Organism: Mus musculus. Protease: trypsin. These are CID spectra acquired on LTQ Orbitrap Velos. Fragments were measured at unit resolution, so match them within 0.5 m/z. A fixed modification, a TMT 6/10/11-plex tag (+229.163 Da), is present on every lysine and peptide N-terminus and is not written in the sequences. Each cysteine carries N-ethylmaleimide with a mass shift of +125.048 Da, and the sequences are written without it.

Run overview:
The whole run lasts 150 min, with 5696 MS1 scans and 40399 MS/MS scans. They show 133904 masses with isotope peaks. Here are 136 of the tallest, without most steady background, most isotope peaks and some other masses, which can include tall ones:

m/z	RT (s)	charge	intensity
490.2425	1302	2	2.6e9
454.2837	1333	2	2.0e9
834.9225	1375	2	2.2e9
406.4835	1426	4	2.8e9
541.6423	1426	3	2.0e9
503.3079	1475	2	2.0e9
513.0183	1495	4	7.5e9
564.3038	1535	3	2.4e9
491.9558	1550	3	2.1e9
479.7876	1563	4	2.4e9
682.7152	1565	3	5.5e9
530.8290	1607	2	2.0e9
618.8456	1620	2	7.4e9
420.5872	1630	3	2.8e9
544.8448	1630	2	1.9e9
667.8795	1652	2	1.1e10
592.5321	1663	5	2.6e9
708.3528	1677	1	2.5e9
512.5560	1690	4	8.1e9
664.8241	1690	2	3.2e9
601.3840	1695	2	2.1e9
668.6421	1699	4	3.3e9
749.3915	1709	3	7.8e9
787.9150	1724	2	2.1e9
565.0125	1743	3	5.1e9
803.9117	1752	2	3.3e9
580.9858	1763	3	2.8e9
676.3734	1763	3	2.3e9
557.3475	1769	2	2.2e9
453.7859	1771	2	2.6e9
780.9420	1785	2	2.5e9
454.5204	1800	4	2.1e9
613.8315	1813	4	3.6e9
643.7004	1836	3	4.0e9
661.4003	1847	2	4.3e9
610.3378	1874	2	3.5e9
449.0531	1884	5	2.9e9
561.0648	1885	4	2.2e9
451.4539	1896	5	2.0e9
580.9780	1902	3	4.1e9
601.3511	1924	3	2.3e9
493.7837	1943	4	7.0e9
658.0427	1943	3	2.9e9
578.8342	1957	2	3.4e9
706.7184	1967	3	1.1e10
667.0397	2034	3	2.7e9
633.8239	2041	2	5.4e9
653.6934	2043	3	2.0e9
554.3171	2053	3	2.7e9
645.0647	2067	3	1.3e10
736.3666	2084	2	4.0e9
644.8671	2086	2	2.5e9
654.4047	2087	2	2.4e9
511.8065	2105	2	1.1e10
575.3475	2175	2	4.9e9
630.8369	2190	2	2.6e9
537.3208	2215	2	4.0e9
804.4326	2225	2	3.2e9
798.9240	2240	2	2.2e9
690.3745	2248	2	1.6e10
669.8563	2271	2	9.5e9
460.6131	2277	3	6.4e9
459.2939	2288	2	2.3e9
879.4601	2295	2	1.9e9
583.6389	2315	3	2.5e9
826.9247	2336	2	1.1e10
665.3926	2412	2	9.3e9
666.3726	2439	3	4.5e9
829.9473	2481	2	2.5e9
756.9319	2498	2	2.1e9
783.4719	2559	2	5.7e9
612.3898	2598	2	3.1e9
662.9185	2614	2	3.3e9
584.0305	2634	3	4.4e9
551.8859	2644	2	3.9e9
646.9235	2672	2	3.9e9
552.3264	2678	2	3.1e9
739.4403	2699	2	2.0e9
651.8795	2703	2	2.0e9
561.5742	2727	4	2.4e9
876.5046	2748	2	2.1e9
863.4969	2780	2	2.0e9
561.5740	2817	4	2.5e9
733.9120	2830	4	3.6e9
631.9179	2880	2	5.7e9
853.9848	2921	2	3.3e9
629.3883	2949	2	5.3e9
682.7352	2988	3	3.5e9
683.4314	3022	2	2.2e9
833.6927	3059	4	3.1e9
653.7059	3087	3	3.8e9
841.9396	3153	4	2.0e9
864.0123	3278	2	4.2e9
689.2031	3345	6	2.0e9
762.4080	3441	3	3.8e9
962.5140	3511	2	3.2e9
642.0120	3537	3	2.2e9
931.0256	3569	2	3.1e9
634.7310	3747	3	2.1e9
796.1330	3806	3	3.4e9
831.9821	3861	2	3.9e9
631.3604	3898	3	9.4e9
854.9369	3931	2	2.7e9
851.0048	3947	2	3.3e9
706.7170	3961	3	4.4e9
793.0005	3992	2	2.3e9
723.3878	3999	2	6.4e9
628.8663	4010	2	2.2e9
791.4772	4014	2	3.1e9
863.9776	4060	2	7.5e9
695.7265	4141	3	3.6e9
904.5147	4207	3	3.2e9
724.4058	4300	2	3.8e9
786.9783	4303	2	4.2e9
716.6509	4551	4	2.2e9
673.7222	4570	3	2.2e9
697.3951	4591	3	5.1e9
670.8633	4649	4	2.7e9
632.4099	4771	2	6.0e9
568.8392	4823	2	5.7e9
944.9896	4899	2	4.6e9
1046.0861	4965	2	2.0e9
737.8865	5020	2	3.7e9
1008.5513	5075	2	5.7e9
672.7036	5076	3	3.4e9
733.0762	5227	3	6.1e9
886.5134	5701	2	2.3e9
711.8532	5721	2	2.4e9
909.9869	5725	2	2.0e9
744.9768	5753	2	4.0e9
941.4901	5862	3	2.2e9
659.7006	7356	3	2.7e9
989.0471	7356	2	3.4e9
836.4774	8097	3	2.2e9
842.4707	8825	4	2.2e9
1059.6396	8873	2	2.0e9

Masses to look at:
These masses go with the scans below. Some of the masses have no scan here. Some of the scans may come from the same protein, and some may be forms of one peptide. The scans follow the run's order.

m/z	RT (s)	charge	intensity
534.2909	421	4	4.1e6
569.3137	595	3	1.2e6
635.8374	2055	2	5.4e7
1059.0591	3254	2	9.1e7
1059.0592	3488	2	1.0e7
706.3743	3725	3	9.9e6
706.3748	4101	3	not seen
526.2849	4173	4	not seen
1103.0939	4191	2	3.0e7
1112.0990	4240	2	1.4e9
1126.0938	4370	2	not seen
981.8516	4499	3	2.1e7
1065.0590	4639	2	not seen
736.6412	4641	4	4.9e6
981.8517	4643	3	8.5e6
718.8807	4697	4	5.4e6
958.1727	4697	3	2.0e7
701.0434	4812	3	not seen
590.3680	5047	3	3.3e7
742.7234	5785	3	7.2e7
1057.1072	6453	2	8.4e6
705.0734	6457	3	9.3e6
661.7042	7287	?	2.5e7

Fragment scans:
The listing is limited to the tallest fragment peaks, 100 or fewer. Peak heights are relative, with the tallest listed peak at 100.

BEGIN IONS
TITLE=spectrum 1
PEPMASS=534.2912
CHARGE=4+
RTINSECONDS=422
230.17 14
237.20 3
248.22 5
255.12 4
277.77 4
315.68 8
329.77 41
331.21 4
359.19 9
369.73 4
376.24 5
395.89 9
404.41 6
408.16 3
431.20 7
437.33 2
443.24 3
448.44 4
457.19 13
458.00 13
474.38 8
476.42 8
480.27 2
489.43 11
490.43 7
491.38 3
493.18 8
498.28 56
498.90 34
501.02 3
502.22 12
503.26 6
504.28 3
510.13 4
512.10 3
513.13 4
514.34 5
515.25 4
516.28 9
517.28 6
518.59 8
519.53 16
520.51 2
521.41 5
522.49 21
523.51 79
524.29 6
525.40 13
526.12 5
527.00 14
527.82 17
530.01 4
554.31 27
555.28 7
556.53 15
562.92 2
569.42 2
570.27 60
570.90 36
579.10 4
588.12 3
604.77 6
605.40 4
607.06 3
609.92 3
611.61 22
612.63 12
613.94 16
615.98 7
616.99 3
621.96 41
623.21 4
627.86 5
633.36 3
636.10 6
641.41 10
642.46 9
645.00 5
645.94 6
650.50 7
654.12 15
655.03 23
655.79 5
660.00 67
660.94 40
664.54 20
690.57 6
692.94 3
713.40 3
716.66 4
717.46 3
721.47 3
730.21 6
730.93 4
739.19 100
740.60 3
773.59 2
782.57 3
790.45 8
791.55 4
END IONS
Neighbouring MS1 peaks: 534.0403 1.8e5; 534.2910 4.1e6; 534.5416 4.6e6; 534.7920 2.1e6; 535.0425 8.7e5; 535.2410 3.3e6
Fragment ions: 457.19 is y4; 554.31 is y5 +P; 498.28 is y9^2+; 611.61 is y11^2+ +PE; 655.03 is y12^2+ +S; 739.19 is y14^2+ +PA; 493.18 is y14^3+; 431.20 is b3 +GSG; 502.22 is b4 +A; 329.77 is b5^2+ +R; 570.27 is b10^2+; 613.94 is b11^2+ +S; 664.54 is b12^2+ +T; 527.82 is b14^3+ +PR; 621.96 is b17^3+ +PGQ; 489.43 is y9-H2O^2+; 641.41 is b5-NH3; 555.28 is y5 13C
Proposed peptides:
1. GSGARPASPESTPRPGQPR - 0.99

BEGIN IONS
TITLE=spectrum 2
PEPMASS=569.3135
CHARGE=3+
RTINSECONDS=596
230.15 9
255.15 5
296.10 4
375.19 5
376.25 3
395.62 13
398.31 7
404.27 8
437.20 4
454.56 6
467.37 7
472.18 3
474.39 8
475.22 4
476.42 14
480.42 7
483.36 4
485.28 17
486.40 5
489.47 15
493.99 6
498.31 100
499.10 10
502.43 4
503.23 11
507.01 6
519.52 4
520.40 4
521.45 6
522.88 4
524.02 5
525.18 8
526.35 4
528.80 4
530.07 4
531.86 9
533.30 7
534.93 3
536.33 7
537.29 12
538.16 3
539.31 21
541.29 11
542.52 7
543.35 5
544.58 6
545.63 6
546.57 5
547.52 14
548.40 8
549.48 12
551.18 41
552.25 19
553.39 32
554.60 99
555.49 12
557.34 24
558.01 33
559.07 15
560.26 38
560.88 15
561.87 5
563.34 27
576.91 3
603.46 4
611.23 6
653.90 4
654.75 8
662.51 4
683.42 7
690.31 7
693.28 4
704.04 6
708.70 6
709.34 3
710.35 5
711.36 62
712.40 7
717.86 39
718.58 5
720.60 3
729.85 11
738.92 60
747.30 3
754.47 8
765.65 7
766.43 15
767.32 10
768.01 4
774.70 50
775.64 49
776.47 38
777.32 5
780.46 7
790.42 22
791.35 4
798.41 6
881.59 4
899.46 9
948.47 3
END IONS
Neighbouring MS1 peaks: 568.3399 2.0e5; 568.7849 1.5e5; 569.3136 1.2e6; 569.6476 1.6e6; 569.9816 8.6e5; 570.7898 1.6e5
Fragment ions: 710.35 is y6; 404.27 is y7^2+ +P; 498.31 is y9^2+ +ST; 398.31 is b2 +PA; 485.28 is b3 +S; 711.36 is b5 +PE; 798.41 is b6 +S; 899.46 is b7 +T; 717.86 is b12^2+; 766.43 is b13^2+ +P; 537.29 is y5-NH3; 790.42 is y7-NH3; 486.40 is b3 13C; 538.16 is y5-NH3 13C; 712.40 is b5 13C; 791.35 is y7-NH3 13C
Proposed peptides:
1. PASPESTPRPGQPR - 0.99

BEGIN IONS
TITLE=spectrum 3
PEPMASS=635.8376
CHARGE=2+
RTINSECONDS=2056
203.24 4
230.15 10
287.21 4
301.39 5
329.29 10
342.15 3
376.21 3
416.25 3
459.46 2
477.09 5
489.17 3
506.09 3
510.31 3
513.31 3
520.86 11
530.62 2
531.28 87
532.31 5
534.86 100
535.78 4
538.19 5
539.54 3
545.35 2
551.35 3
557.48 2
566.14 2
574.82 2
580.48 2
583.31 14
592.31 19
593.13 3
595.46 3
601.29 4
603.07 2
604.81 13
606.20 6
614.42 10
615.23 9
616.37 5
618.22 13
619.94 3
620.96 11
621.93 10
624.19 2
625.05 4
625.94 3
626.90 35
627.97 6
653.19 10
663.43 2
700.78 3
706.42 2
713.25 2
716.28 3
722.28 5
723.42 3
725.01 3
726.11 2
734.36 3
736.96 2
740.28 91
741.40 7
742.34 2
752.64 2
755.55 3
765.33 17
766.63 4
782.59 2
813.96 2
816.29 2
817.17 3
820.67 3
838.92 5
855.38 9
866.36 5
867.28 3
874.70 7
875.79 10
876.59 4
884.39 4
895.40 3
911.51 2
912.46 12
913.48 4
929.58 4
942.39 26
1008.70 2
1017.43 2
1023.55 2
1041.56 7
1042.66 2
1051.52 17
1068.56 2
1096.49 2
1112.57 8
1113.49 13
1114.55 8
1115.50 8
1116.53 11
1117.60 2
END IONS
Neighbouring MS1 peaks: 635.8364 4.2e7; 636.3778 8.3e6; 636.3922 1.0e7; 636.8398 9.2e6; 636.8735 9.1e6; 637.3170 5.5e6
Fragment ions: 653.19 is y5; 740.28 is y6 +S; 855.38 is y7 +D; 942.39 is y8 +S; 329.29 is b1 +V; 416.25 is b2 +S; 531.28 is b3 +D; 618.22 is b4 +S; 765.33 is b5 +F; 912.46 is b6 +F; 1068.56 is b7 +R; 534.86 is b7^2+; 583.31 is b8^2+ +P; 342.15 is y3-NH3; 489.17 is y4-NH3; 513.31 is b3-H2O; 1051.52 is b7-NH3; 884.39 is a6; 626.90 is precursor-H2O^2+; 532.31 is b3 13C; 741.40 is y6 13C; 913.48 is b6 13C
Proposed peptides:
1. VSDSFFRPS - 0.99

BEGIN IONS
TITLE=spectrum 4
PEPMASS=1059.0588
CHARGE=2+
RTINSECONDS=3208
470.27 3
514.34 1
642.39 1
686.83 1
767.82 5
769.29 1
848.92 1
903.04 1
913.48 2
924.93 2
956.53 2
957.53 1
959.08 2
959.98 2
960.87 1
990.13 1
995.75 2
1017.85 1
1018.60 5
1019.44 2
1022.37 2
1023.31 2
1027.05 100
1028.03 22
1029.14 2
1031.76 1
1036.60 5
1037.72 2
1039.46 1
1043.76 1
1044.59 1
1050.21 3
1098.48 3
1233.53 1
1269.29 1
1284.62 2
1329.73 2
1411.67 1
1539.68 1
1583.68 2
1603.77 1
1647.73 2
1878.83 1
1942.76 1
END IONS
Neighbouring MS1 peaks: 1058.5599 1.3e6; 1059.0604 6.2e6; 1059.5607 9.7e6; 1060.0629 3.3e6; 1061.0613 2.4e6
Fragment ions: 470.27 is y4; 1098.48 is b10; 1284.62 is b11 +W; 1647.73 is b14 +SM[Oxidation]E; 1050.21 is precursor-H2O^2+
Proposed peptides:
1. GVQGASNLAAWSM[Oxidation]EPVVR - 0.90

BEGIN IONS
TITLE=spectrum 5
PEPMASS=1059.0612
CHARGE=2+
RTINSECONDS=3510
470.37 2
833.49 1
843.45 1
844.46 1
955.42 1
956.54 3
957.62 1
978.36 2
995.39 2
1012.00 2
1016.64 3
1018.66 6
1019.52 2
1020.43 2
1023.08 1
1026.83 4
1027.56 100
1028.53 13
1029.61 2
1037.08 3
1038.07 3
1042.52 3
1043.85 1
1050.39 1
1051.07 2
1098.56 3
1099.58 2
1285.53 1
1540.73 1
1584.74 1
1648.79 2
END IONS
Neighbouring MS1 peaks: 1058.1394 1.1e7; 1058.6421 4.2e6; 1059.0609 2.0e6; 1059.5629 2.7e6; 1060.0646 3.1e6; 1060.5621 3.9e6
Fragment ions: 470.37 is y4; 833.49 is y7 +SM[Oxidation]E; 1019.52 is y8 +W; 843.45 is b7; 956.54 is b8 +L; 1027.56 is b9 +A; 1098.56 is b10 +A; 957.62 is b8 13C; 1020.43 is y8 13C; 1028.53 is b9 13C; 1099.58 is b10 13C
Proposed peptides:
1. GVQGASNLAAWSM[Oxidation]EPVVR - 0.90

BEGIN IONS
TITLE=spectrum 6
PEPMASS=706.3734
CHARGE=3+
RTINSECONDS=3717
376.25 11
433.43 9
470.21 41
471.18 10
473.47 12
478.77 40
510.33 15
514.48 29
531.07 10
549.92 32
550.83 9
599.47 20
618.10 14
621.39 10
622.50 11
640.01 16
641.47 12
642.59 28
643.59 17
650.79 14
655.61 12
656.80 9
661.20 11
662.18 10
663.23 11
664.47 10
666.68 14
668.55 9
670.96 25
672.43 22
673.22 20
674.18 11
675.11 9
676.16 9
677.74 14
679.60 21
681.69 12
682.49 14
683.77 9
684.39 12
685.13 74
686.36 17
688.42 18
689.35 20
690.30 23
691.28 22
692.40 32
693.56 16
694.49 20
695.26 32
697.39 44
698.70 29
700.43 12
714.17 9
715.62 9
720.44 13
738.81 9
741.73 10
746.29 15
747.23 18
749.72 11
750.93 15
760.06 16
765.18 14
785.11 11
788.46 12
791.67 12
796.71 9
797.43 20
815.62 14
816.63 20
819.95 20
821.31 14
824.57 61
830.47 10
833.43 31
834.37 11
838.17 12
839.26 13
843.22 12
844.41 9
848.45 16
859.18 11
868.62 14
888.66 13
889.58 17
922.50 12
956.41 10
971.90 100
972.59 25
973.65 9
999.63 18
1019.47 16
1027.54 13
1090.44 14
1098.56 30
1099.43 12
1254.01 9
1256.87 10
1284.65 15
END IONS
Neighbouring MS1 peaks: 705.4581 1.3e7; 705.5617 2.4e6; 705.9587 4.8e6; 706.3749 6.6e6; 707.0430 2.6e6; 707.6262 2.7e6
The same neutral mass as scan 4, in a different charge state, but 8 min later. The peaks in common include scan 4's b10, b11 and y4.
Fragment ions: 470.21 is y4; 599.47 is y5 +E; 746.29 is y6 +M[Oxidation]; 833.43 is y7 +S; 1019.47 is y8 +W; 1090.44 is y9 +A; 695.26 is y12^2+ +NLA; 1027.54 is b9; 1098.56 is b10 +A; 549.92 is b10^2+; 1284.65 is b11 +W; 760.06 is b13^2+ +SM[Oxidation]; 824.57 is b14^2+ +E; 922.50 is b16^2+ +PV; 971.90 is b17^2+ +V; 514.48 is b9^2+ or b3; 471.18 is y4 13C; 834.37 is y7 13C; 1099.43 is b10 13C
Proposed peptides:
1. GVQGASNLAAWSM[Oxidation]EPVVR - 0.99

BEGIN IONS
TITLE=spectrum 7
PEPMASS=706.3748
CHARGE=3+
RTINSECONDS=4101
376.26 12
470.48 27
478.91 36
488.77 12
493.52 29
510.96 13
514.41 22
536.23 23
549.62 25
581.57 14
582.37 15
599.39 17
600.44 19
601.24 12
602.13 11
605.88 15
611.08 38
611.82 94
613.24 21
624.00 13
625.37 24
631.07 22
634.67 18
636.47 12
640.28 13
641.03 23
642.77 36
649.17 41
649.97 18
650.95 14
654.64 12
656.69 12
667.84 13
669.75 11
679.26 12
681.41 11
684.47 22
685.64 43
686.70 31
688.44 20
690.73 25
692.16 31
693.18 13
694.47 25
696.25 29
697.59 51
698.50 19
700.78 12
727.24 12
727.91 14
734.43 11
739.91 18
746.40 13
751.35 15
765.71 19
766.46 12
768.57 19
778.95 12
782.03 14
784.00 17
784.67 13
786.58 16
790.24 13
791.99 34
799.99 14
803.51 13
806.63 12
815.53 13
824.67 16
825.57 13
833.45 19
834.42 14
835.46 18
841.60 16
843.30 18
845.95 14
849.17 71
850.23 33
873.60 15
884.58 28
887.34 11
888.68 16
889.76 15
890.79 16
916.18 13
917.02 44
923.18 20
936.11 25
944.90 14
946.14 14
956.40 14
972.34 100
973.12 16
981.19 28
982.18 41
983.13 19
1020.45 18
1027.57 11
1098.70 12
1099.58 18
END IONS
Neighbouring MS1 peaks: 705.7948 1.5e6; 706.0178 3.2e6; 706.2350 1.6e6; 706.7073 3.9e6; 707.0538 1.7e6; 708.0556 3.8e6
The same precursor as scan 6, but 6 min later. Shared peaks include that scan's b9, b10, b14^2+, b17^2+, y5, y6 and y7.
Fragment ions: 599.39 is y5; 746.40 is y6 +M[Oxidation]; 833.45 is y7 +S; 581.57 is y10^2+ +AAW; 916.18 is y17^2+; 843.30 is b7; 956.40 is b8 +L; 1027.57 is b9 +A; 1098.70 is b10 +A; 642.77 is b11^2+ +W; 824.67 is b14^2+ +SM[Oxidation]E; 972.34 is b17^2+ +PVV; 514.41 is b3 or b9^2+
Proposed peptides:
1. GVQGASNLAAWSM[Oxidation]EPVVR - 0.99

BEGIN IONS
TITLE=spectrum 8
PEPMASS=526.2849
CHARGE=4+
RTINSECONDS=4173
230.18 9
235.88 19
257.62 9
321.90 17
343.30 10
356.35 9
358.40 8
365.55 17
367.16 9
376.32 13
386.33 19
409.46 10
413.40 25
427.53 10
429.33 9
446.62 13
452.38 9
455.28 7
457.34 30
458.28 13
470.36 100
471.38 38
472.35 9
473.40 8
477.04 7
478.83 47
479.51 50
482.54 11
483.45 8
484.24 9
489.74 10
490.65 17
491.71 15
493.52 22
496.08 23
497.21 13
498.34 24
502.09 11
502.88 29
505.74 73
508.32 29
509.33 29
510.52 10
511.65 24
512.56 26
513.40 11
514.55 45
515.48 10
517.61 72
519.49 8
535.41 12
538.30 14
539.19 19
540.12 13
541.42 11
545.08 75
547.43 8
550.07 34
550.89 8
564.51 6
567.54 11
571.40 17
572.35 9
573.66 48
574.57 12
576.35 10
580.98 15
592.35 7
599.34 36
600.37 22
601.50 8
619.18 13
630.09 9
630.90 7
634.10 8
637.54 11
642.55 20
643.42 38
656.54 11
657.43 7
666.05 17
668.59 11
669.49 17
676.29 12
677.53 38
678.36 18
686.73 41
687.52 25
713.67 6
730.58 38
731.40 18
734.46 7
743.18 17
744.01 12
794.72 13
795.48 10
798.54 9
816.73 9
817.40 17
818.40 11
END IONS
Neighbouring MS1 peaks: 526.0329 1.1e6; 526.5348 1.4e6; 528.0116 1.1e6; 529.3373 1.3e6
Fragment ions: 470.36 is y4; 599.34 is y5 +E; 817.40 is y7 +SM; 573.66 is y10^2+ +AAW; 630.09 is y11^2+ +L; 794.72 is y15^2+; 386.33 is b2 +GV; 571.40 is b4 +QG; 642.55 is b5 +A; 550.07 is b10^2+; 686.73 is b12^2+ +WS; 816.73 is b14^2+ +ME; 564.51 is y10-H2O^2+; 634.10 is b11-H2O^2+; 677.53 is b12-H2O^2+; 358.40 is a2; 514.55 is b9^2+ or b3; 730.58 is y6 or y13^2+; 471.38 is y4 13C; 818.40 is y7 13C
Proposed peptides:
1. GVQGASNLAAWSMEPVVR at M+1 - 0.95

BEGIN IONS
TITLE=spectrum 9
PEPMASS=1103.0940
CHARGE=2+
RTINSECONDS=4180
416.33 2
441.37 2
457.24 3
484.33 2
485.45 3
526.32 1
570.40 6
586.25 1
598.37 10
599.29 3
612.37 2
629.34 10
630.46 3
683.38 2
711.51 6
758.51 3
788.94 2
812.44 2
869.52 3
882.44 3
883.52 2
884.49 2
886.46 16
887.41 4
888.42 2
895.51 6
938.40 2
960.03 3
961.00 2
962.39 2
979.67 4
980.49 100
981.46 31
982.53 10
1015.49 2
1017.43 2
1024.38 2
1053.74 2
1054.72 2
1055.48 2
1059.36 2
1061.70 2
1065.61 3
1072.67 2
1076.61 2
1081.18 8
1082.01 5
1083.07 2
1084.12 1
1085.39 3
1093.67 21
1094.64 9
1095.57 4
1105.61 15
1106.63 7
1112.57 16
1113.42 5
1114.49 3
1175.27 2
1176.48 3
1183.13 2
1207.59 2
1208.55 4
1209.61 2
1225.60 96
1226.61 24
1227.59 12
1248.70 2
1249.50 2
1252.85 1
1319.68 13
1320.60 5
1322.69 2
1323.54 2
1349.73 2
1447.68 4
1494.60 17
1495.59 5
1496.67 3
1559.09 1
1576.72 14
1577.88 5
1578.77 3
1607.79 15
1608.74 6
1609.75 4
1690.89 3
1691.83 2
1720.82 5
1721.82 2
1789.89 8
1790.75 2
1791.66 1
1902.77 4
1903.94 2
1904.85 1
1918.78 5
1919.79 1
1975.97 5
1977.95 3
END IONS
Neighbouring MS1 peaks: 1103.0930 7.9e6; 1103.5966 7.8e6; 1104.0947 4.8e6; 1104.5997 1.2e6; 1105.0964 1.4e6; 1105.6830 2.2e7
Fragment ions: 416.33 is y3 +LQR; 629.34 is y5 +NV; 758.51 is y6 +E; 886.46 is y7 +Q; 1015.49 is y8 +E; 1112.57 is y9 +P; 1225.60 is y10 +L; 1322.69 is y11 +D[Dehydrated]; 1494.60 is y13 +DG; 1607.79 is y14 +L; 1720.82 is y15 +L; 960.03 is y17^2+ +PT; 598.37 is b4; 711.51 is b5 +L; 883.52 is b7 +DG; 980.49 is b8 +D[Dehydrated]; 1093.67 is b9 +L; 1319.68 is b11 +PE; 1447.68 is b12 +Q; 1576.72 is b13 +E; 1690.89 is b14 +N; 1789.89 is b15 +V; 612.37 is y5-NH3; 869.52 is y7-NH3; 1207.59 is y10-H2O; 1208.55 is y10-NH3; 457.24 is a3; 570.40 is a4; 1065.61 is a9; 599.29 is b4 13C; 630.46 is y5 13C; 884.49 is b7 13C; 887.41 is y7 13C; 981.46 is b8 13C; 1094.64 is b9 13C; 1113.42 is y9 13C; 1209.61 is y10-NH3 13C; 1226.61 is y10 13C; 1320.60 is b11 13C; 1323.54 is y11 13C; 1495.59 is y13 13C; 1577.88 is b13 13C; 1608.74 is y14 13C; 1691.83 is b14 13C; 1721.82 is y15 13C; 1790.75 is b15 13C
Proposed peptides:
1. GPTLLDGD[Dehydrated]LPEQENVLQR - 0.80
2. GPTLLD[Dehydrated]GDLPEQENVLQR - 0.05

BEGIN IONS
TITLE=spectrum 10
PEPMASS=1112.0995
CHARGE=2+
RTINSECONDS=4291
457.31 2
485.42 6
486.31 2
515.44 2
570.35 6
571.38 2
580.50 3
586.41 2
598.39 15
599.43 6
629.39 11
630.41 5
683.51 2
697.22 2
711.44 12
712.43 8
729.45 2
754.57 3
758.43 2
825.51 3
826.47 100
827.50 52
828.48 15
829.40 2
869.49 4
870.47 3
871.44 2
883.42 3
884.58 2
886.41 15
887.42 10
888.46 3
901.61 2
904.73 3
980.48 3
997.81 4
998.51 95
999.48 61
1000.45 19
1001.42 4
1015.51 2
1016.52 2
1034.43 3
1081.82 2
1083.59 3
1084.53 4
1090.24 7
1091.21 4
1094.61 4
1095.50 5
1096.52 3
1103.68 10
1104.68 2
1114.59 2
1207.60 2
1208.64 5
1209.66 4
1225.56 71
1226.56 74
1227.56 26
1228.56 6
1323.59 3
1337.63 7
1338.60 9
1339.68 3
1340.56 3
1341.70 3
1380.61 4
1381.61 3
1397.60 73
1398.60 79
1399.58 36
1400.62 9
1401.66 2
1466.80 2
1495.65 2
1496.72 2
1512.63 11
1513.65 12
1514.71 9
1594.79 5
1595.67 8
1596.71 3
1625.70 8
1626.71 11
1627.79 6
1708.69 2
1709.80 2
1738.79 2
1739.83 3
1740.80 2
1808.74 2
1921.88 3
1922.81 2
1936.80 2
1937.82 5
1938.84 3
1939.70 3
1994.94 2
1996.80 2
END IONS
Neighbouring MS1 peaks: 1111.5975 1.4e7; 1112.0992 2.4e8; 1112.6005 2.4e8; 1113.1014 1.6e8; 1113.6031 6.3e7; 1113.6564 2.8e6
Fragment ions: 629.39 is y5; 758.43 is y6 +E; 886.41 is y7 +Q; 1015.51 is y8 +E; 1225.56 is y10 +LP; 1397.60 is y12 +GD; 1512.63 is y13 +D; 1625.70 is y14 +L; 598.39 is b4; 711.44 is b5 +L; 826.47 is b6 +D; 883.42 is b7 +G; 998.51 is b8 +D; 1337.63 is b11 +LPE; 1594.79 is b13 +QE; 869.49 is y7-NH3; 1095.50 is y9-NH3; 1207.60 is y10-H2O; 1323.59 is y11-NH3; 1380.61 is y12-NH3; 1495.65 is y13-NH3; 980.48 is b8-H2O; 457.31 is a3; 570.35 is a4; 683.51 is a5; 1083.59 is a9; 599.43 is b4 13C; 630.41 is y5 13C; 827.50 is b6 13C; 884.58 is b7 13C; 887.42 is y7 13C; 999.48 is b8 13C; 1096.52 is y9-NH3 13C; 1381.61 is y12-NH3 13C; 1398.60 is y12 13C; 1496.72 is y13-NH3 13C; 1513.65 is y13 13C
Proposed peptides:
1. GPTLLDGDLPEQENVLQR - 0.98

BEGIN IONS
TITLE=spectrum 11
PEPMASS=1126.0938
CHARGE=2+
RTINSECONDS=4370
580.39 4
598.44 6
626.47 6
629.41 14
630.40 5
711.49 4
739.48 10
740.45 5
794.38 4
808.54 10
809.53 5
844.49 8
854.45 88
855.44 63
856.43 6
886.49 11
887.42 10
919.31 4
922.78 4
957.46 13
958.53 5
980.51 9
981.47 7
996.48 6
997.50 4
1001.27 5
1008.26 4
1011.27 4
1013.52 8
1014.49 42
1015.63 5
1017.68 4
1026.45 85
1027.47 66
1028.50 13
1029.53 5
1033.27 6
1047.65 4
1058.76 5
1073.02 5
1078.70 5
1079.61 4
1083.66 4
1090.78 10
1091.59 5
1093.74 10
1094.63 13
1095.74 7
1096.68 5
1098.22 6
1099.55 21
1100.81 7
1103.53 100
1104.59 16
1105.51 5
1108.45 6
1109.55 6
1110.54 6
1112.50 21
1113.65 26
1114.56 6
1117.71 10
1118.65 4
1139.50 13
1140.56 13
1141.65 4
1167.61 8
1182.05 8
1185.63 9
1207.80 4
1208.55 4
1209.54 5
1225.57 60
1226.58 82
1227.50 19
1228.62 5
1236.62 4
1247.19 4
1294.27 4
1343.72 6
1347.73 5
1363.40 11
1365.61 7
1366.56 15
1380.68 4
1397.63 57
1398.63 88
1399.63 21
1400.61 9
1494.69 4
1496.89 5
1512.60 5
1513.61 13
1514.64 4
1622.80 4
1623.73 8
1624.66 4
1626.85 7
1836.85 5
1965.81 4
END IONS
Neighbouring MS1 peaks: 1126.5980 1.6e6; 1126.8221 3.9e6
Fragment ions: 629.41 is y5; 886.49 is y7 +QE; 1112.50 is y9 +PE; 1225.57 is y10 +L; 1397.63 is y12 +GD; 1512.60 is y13 +D; 739.48 is b5; 854.45 is b6 +D; 1026.45 is b8 +GD; 1139.50 is b9 +L; 1236.62 is b10 +P; 1365.61 is b11 +E; 1622.80 is b13 +QE; 1380.68 is y12-NH3; 1494.69 is y13-H2O; 1347.73 is b11-H2O; 711.49 is a5; 630.40 is y5 13C; 740.45 is b5 13C; 1027.47 is b8 13C
Proposed peptides:
1. GPT[Formyl]LLDGDLPEQENVLQR - 0.35
2. anything else - 0.65

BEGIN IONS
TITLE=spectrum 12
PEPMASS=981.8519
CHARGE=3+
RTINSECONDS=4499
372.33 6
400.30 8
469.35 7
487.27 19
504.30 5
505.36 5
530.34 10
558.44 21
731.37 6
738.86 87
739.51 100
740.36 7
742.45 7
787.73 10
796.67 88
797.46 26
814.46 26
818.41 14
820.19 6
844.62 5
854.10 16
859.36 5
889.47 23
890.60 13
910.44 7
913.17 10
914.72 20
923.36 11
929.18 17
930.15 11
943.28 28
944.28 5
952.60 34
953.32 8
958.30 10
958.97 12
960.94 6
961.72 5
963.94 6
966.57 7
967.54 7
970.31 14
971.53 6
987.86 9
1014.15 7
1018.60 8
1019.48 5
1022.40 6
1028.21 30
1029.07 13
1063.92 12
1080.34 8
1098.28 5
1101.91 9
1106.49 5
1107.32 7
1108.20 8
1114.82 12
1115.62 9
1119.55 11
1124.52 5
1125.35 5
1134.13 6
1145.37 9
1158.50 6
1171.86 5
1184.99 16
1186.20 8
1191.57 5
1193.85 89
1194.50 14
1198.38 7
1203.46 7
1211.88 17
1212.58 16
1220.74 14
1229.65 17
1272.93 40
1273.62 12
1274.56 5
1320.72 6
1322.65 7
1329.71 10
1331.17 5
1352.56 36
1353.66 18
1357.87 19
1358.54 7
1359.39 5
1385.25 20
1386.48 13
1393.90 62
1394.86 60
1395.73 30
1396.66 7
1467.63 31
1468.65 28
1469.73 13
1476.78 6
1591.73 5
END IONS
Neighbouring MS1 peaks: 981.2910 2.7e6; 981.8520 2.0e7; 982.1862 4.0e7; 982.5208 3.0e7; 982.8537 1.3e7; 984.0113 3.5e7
Fragment ions: 504.30 is y5; 731.37 is y7 +AR; 818.41 is y8 +S; 889.47 is y9 +A; 1018.60 is y10 +E; 1119.55 is y11 +T; 1476.78 is y12 +K; 738.86 is y12^2+; 1591.73 is y13 +D; 796.67 is y13^2+; 854.10 is y14^2+ +D; 910.44 is y15^2+ +L; 987.86 is y17^2+ +PG; 1101.91 is y18^2+ +C; 1145.37 is y19^2+ +S; 1193.85 is y20^2+ +P; 1272.93 is y22^2+ +SA; 400.30 is b2 +GL; 487.27 is b3 +S; 558.44 is b4 +A; 742.45 is b6 +PS; 970.31 is b7 +C; 1124.52 is b9 +PG; 1352.56 is b11 +LD; 1467.63 is b12 +D; 913.17 is b13^2+ +K; 1028.21 is b15^2+ +TE; 1063.92 is b16^2+ +A; 1220.74 is b19^2+ +SAR; 914.72 is b22^3+ +PGF; 469.35 is b3-H2O; 1106.49 is b9-H2O; 372.33 is a2; 530.34 is a4; 890.60 is y9 13C; 1019.48 is y10 13C; 1353.66 is b11 13C; 1468.65 is b12 13C
Proposed peptides:
1. GLSAPSCPGLDDKTEASARPGFLA - 0.99

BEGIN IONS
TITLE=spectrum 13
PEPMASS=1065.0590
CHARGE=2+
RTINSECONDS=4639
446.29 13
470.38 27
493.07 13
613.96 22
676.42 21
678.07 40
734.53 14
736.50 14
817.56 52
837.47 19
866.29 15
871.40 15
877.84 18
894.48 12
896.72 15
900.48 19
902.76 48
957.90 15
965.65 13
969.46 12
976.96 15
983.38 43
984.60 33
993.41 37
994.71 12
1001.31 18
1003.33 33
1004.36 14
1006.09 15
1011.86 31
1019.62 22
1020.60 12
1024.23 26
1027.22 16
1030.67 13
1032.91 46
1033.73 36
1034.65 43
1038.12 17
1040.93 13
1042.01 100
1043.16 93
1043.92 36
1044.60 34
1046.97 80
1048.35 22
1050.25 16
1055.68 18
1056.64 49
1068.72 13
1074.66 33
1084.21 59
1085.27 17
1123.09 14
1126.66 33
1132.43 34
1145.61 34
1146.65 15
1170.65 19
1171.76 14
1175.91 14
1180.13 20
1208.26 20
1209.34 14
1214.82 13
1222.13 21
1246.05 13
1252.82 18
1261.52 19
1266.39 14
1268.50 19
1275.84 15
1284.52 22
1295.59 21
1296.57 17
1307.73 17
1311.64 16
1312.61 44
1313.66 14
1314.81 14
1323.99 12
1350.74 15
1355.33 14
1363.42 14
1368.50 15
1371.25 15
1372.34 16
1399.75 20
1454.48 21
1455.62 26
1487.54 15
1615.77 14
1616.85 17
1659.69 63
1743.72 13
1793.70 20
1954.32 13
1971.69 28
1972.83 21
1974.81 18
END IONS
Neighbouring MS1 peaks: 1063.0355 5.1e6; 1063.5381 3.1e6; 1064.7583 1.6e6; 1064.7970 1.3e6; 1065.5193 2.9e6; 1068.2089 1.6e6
Fragment ions: 470.38 is y4; 817.56 is y7 +SME; 1003.33 is y8 +W; 1074.66 is y9 +A; 1145.61 is y10 +A; 1615.77 is y15; 1743.72 is y16 +Q; 871.40 is b7; 1055.68 is b9 +LA; 1126.66 is b10 +A; 1312.61 is b11 +W; 1399.75 is b12 +S; 1659.69 is b14 +ME; 1004.36 is y8 13C; 1146.65 is y10 13C; 1313.66 is b11 13C; 1616.85 is y15 13C
Proposed peptides:
1. GVQGAS[Formyl]NLAAWSMEPVVR - 0.90

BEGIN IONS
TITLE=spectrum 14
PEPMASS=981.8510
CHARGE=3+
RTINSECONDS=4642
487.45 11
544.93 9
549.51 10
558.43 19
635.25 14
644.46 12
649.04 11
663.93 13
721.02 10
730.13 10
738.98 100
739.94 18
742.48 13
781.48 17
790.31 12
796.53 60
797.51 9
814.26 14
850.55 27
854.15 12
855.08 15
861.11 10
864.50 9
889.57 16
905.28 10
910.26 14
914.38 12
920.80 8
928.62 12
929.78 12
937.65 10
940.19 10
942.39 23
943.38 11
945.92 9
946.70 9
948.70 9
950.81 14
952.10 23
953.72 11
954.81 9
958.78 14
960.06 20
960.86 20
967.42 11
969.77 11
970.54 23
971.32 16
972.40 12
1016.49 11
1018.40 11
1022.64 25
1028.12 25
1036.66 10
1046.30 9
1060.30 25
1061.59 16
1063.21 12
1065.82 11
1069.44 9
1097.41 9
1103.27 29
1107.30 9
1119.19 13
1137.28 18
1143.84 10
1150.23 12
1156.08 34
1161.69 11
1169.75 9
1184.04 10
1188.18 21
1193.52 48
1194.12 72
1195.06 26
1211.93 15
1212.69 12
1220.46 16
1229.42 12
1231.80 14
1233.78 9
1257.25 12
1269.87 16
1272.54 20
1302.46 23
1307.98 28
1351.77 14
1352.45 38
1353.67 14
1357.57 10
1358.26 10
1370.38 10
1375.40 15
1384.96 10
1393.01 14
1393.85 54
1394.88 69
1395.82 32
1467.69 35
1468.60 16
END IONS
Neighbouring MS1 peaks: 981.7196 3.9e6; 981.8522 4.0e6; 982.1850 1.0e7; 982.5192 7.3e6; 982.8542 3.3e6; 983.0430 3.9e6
Same precursor as scan 12, but 2 min later. Shared peaks include that scan's b15^2+, y9, y10, y12^2+, y13^2+, y14^2+, y20^2+ and y22^2+.
Fragment ions: 889.57 is y9; 1018.40 is y10 +E; 738.98 is y12^2+ +KT; 796.53 is y13^2+ +D; 854.15 is y14^2+ +D; 1193.52 is y20^2+; 1229.42 is y21^2+ +A; 1272.54 is y22^2+ +S; 558.43 is b4; 742.48 is b6 +PS; 970.54 is b7 +C; 1352.45 is b11; 1467.69 is b12 +D; 1028.12 is b15^2+ +KTE; 1107.30 is b17^2+ +AS; 1468.60 is b12 13C
Proposed peptides:
1. GLSAPSCPGLDDKTEASARPGFLA - 0.99

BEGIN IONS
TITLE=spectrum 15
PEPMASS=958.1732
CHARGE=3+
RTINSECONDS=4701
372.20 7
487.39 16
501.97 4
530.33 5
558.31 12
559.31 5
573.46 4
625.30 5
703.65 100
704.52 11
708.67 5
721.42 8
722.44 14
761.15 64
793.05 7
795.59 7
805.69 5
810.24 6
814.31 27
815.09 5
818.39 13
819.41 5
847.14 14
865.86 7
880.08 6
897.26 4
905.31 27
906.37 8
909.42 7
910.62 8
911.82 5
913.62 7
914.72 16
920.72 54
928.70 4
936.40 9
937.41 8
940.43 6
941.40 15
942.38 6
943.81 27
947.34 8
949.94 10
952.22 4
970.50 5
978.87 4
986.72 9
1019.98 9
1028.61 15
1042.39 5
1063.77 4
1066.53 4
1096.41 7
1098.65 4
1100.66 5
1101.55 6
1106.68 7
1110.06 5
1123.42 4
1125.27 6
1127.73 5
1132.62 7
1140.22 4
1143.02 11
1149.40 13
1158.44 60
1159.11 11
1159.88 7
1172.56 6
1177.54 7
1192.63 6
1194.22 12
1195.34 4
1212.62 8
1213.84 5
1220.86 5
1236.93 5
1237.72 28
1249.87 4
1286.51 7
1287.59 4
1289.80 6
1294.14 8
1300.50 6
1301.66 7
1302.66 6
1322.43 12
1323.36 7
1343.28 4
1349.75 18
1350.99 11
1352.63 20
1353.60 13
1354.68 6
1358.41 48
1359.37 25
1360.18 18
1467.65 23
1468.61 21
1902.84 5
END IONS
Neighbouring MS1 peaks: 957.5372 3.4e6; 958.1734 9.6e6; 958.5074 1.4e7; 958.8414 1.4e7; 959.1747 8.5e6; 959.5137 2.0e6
Compared with scan 14, the neutral mass is about 71.03 Da lighter. Recurring here: scan 14's b4, b7, b11 and b12. Moved by the same mass, divided by the ion's charge: scan 14's y9 to 818.39 (y8 here), y12^2+ to 703.65 (y11^2+ here), y13^2+ to 761.15 (y12^2+ here), y20^2+ to 1158.44 (y19^2+ here).
Fragment ions: 818.39 is y8; 703.65 is y11^2+ +KTE; 761.15 is y12^2+ +D; 1158.44 is y19^2+; 487.39 is b3 +GLS; 558.31 is b4 +A; 970.50 is b7 +PSC; 1352.63 is b11; 1467.65 is b12 +D; 1143.02 is b18^2+; 814.31 is b19^3+ +R; 914.72 is b22^3+ +PGF; 372.20 is a2; 530.33 is a4; 559.31 is b4 13C; 819.41 is y8 13C; 1353.60 is b11 13C; 1468.61 is b12 13C
Proposed peptides:
1. GLSAPSCPGLDDKTEASARPGFL - 0.99

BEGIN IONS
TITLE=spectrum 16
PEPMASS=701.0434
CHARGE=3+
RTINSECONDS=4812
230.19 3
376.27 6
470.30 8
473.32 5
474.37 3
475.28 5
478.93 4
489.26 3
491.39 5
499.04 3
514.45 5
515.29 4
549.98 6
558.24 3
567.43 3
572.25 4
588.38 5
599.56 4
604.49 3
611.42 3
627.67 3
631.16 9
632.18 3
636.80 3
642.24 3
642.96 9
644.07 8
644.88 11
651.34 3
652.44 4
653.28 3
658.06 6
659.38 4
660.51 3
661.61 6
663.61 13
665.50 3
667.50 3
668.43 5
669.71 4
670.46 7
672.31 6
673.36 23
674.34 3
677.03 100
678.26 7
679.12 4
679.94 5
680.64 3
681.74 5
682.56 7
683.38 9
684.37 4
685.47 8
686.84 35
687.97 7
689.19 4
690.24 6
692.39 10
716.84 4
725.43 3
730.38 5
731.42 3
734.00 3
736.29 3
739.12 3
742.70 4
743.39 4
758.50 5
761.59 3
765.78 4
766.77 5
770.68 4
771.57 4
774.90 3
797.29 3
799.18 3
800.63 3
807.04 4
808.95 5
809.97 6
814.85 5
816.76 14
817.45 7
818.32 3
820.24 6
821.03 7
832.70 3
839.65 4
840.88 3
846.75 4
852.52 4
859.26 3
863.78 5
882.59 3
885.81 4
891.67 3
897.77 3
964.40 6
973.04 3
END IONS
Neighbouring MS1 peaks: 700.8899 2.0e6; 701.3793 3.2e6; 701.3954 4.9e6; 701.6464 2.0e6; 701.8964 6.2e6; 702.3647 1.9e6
Compared with scan 6, this peptide measures about 15.99 Da lighter. The peaks in common include scan 6's y4. Moved by the same mass, divided by the ion's charge: scan 6's b14^2+ to 816.76, y7 to 817.45.
Fragment ions: 470.30 is y4; 817.45 is y7 +SME; 642.96 is b11^2+; 816.76 is b14^2+ +SME; 686.84 is y12^2+ or b12^2+; 818.32 is y7 13C
Proposed peptides:
1. GVQGASNLAAWSMEPVVR - 0.90

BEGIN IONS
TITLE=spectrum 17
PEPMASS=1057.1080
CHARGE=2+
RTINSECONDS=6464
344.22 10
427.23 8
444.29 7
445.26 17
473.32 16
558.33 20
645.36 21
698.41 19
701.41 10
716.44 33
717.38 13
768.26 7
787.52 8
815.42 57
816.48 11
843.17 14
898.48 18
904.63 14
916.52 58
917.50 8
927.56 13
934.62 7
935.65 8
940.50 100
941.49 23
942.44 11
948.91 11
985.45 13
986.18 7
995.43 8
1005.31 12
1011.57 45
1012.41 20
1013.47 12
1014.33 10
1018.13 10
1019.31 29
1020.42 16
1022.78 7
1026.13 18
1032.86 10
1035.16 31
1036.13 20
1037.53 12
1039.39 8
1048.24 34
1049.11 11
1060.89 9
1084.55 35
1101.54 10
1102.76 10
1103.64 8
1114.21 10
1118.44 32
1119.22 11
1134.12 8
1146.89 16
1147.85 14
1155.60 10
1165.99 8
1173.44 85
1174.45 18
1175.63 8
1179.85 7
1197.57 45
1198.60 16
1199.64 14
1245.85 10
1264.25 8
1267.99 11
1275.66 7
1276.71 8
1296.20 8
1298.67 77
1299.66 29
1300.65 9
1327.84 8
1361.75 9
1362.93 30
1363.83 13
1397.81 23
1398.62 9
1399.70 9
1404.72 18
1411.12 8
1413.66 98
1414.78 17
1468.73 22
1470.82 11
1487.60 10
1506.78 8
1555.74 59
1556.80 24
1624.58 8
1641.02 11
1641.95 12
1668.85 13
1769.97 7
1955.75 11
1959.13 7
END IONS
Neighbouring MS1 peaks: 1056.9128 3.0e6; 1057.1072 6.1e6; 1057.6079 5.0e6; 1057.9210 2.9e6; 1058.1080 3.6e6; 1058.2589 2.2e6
Fragment ions: 701.41 is y7; 940.50 is y10 +PAA; 1011.57 is y11 +A; 1197.57 is y12 +W; 1298.67 is y13 +T; 1397.81 is y14 +V; 1468.73 is y15 +A; 1555.74 is y16 +S; 1668.85 is y17 +I; 1769.97 is y18 +T; 344.22 is b1 +N; 445.26 is b2 +T; 558.33 is b3 +I; 645.36 is b4 +S; 716.44 is b5 +A; 815.42 is b6 +V; 916.52 is b7 +T; 427.23 is b2-H2O; 698.41 is b5-H2O; 898.48 is b7-H2O; 1084.55 is b8-H2O; 1155.60 is b9-H2O; 787.52 is a6; 1048.24 is precursor-H2O^2+; 717.38 is b5 13C; 816.48 is b6 13C; 917.50 is b7 13C; 941.49 is y10 13C; 1012.41 is y11 13C; 1198.60 is y12 13C; 1299.66 is y13 13C; 1398.62 is y14 13C; 1556.80 is y16 13C
Proposed peptides:
1. NTISAVTWAPAAVLGTVGR - 0.99

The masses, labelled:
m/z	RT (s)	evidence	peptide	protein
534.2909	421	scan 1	GSGARPASPESTPRPGQPR	Plin1
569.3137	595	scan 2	PASPESTPRPGQPR	Plin1
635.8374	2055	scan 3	VSDSFFRPS	Plin1
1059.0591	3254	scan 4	GVQGASNLAAWSM[Oxidation]EPVVR	Plin1
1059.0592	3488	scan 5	GVQGASNLAAWSM[Oxidation]EPVVR	Plin1
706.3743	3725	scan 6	GVQGASNLAAWSM[Oxidation]EPVVR	Plin1
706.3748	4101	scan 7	GVQGASNLAAWSM[Oxidation]EPVVR	Plin1
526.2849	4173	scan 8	GVQGASNLAAWSMEPVVR at M+1	Plin1
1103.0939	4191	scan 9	GPTLLDGD[Dehydrated]LPEQENVLQR (site uncertain)	Plin1
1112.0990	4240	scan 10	GPTLLDGDLPEQENVLQR	Plin1
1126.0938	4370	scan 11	GPT[Formyl]LLDGDLPEQENVLQR (only a guess)	Plin1, if the peptide is right
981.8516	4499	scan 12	GLSAPSCPGLDDKTEASARPGFLA	Plin1
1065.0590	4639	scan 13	GVQGAS[Formyl]NLAAWSMEPVVR	Plin1
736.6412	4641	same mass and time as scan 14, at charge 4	GLSAPSCPGLDDKTEASARPGFLA	Plin1
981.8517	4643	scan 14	GLSAPSCPGLDDKTEASARPGFLA	Plin1
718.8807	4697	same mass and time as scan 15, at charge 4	GLSAPSCPGLDDKTEASARPGFL	Plin1
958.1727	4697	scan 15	GLSAPSCPGLDDKTEASARPGFL	Plin1
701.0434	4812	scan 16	GVQGASNLAAWSMEPVVR	Plin1
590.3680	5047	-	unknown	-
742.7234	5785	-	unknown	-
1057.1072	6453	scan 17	NTISAVTWAPAAVLGTVGR	Plin1
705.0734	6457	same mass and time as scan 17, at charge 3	NTISAVTWAPAAVLGTVGR	Plin1
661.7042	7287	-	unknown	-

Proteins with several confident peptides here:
- Scans 1, 2, 3, 4, 5, 6, 7, 8, 9, 10, 12, 13, 14, 15, 16 and 17: 8 peptides of Perilipin-1 (Plin1, Q8CGN5). These scans cover residues 6-23, 61-78, 347-365, 432-450, 458-481 and 491-499 of its 517 residues. Scan 11 may belong here too.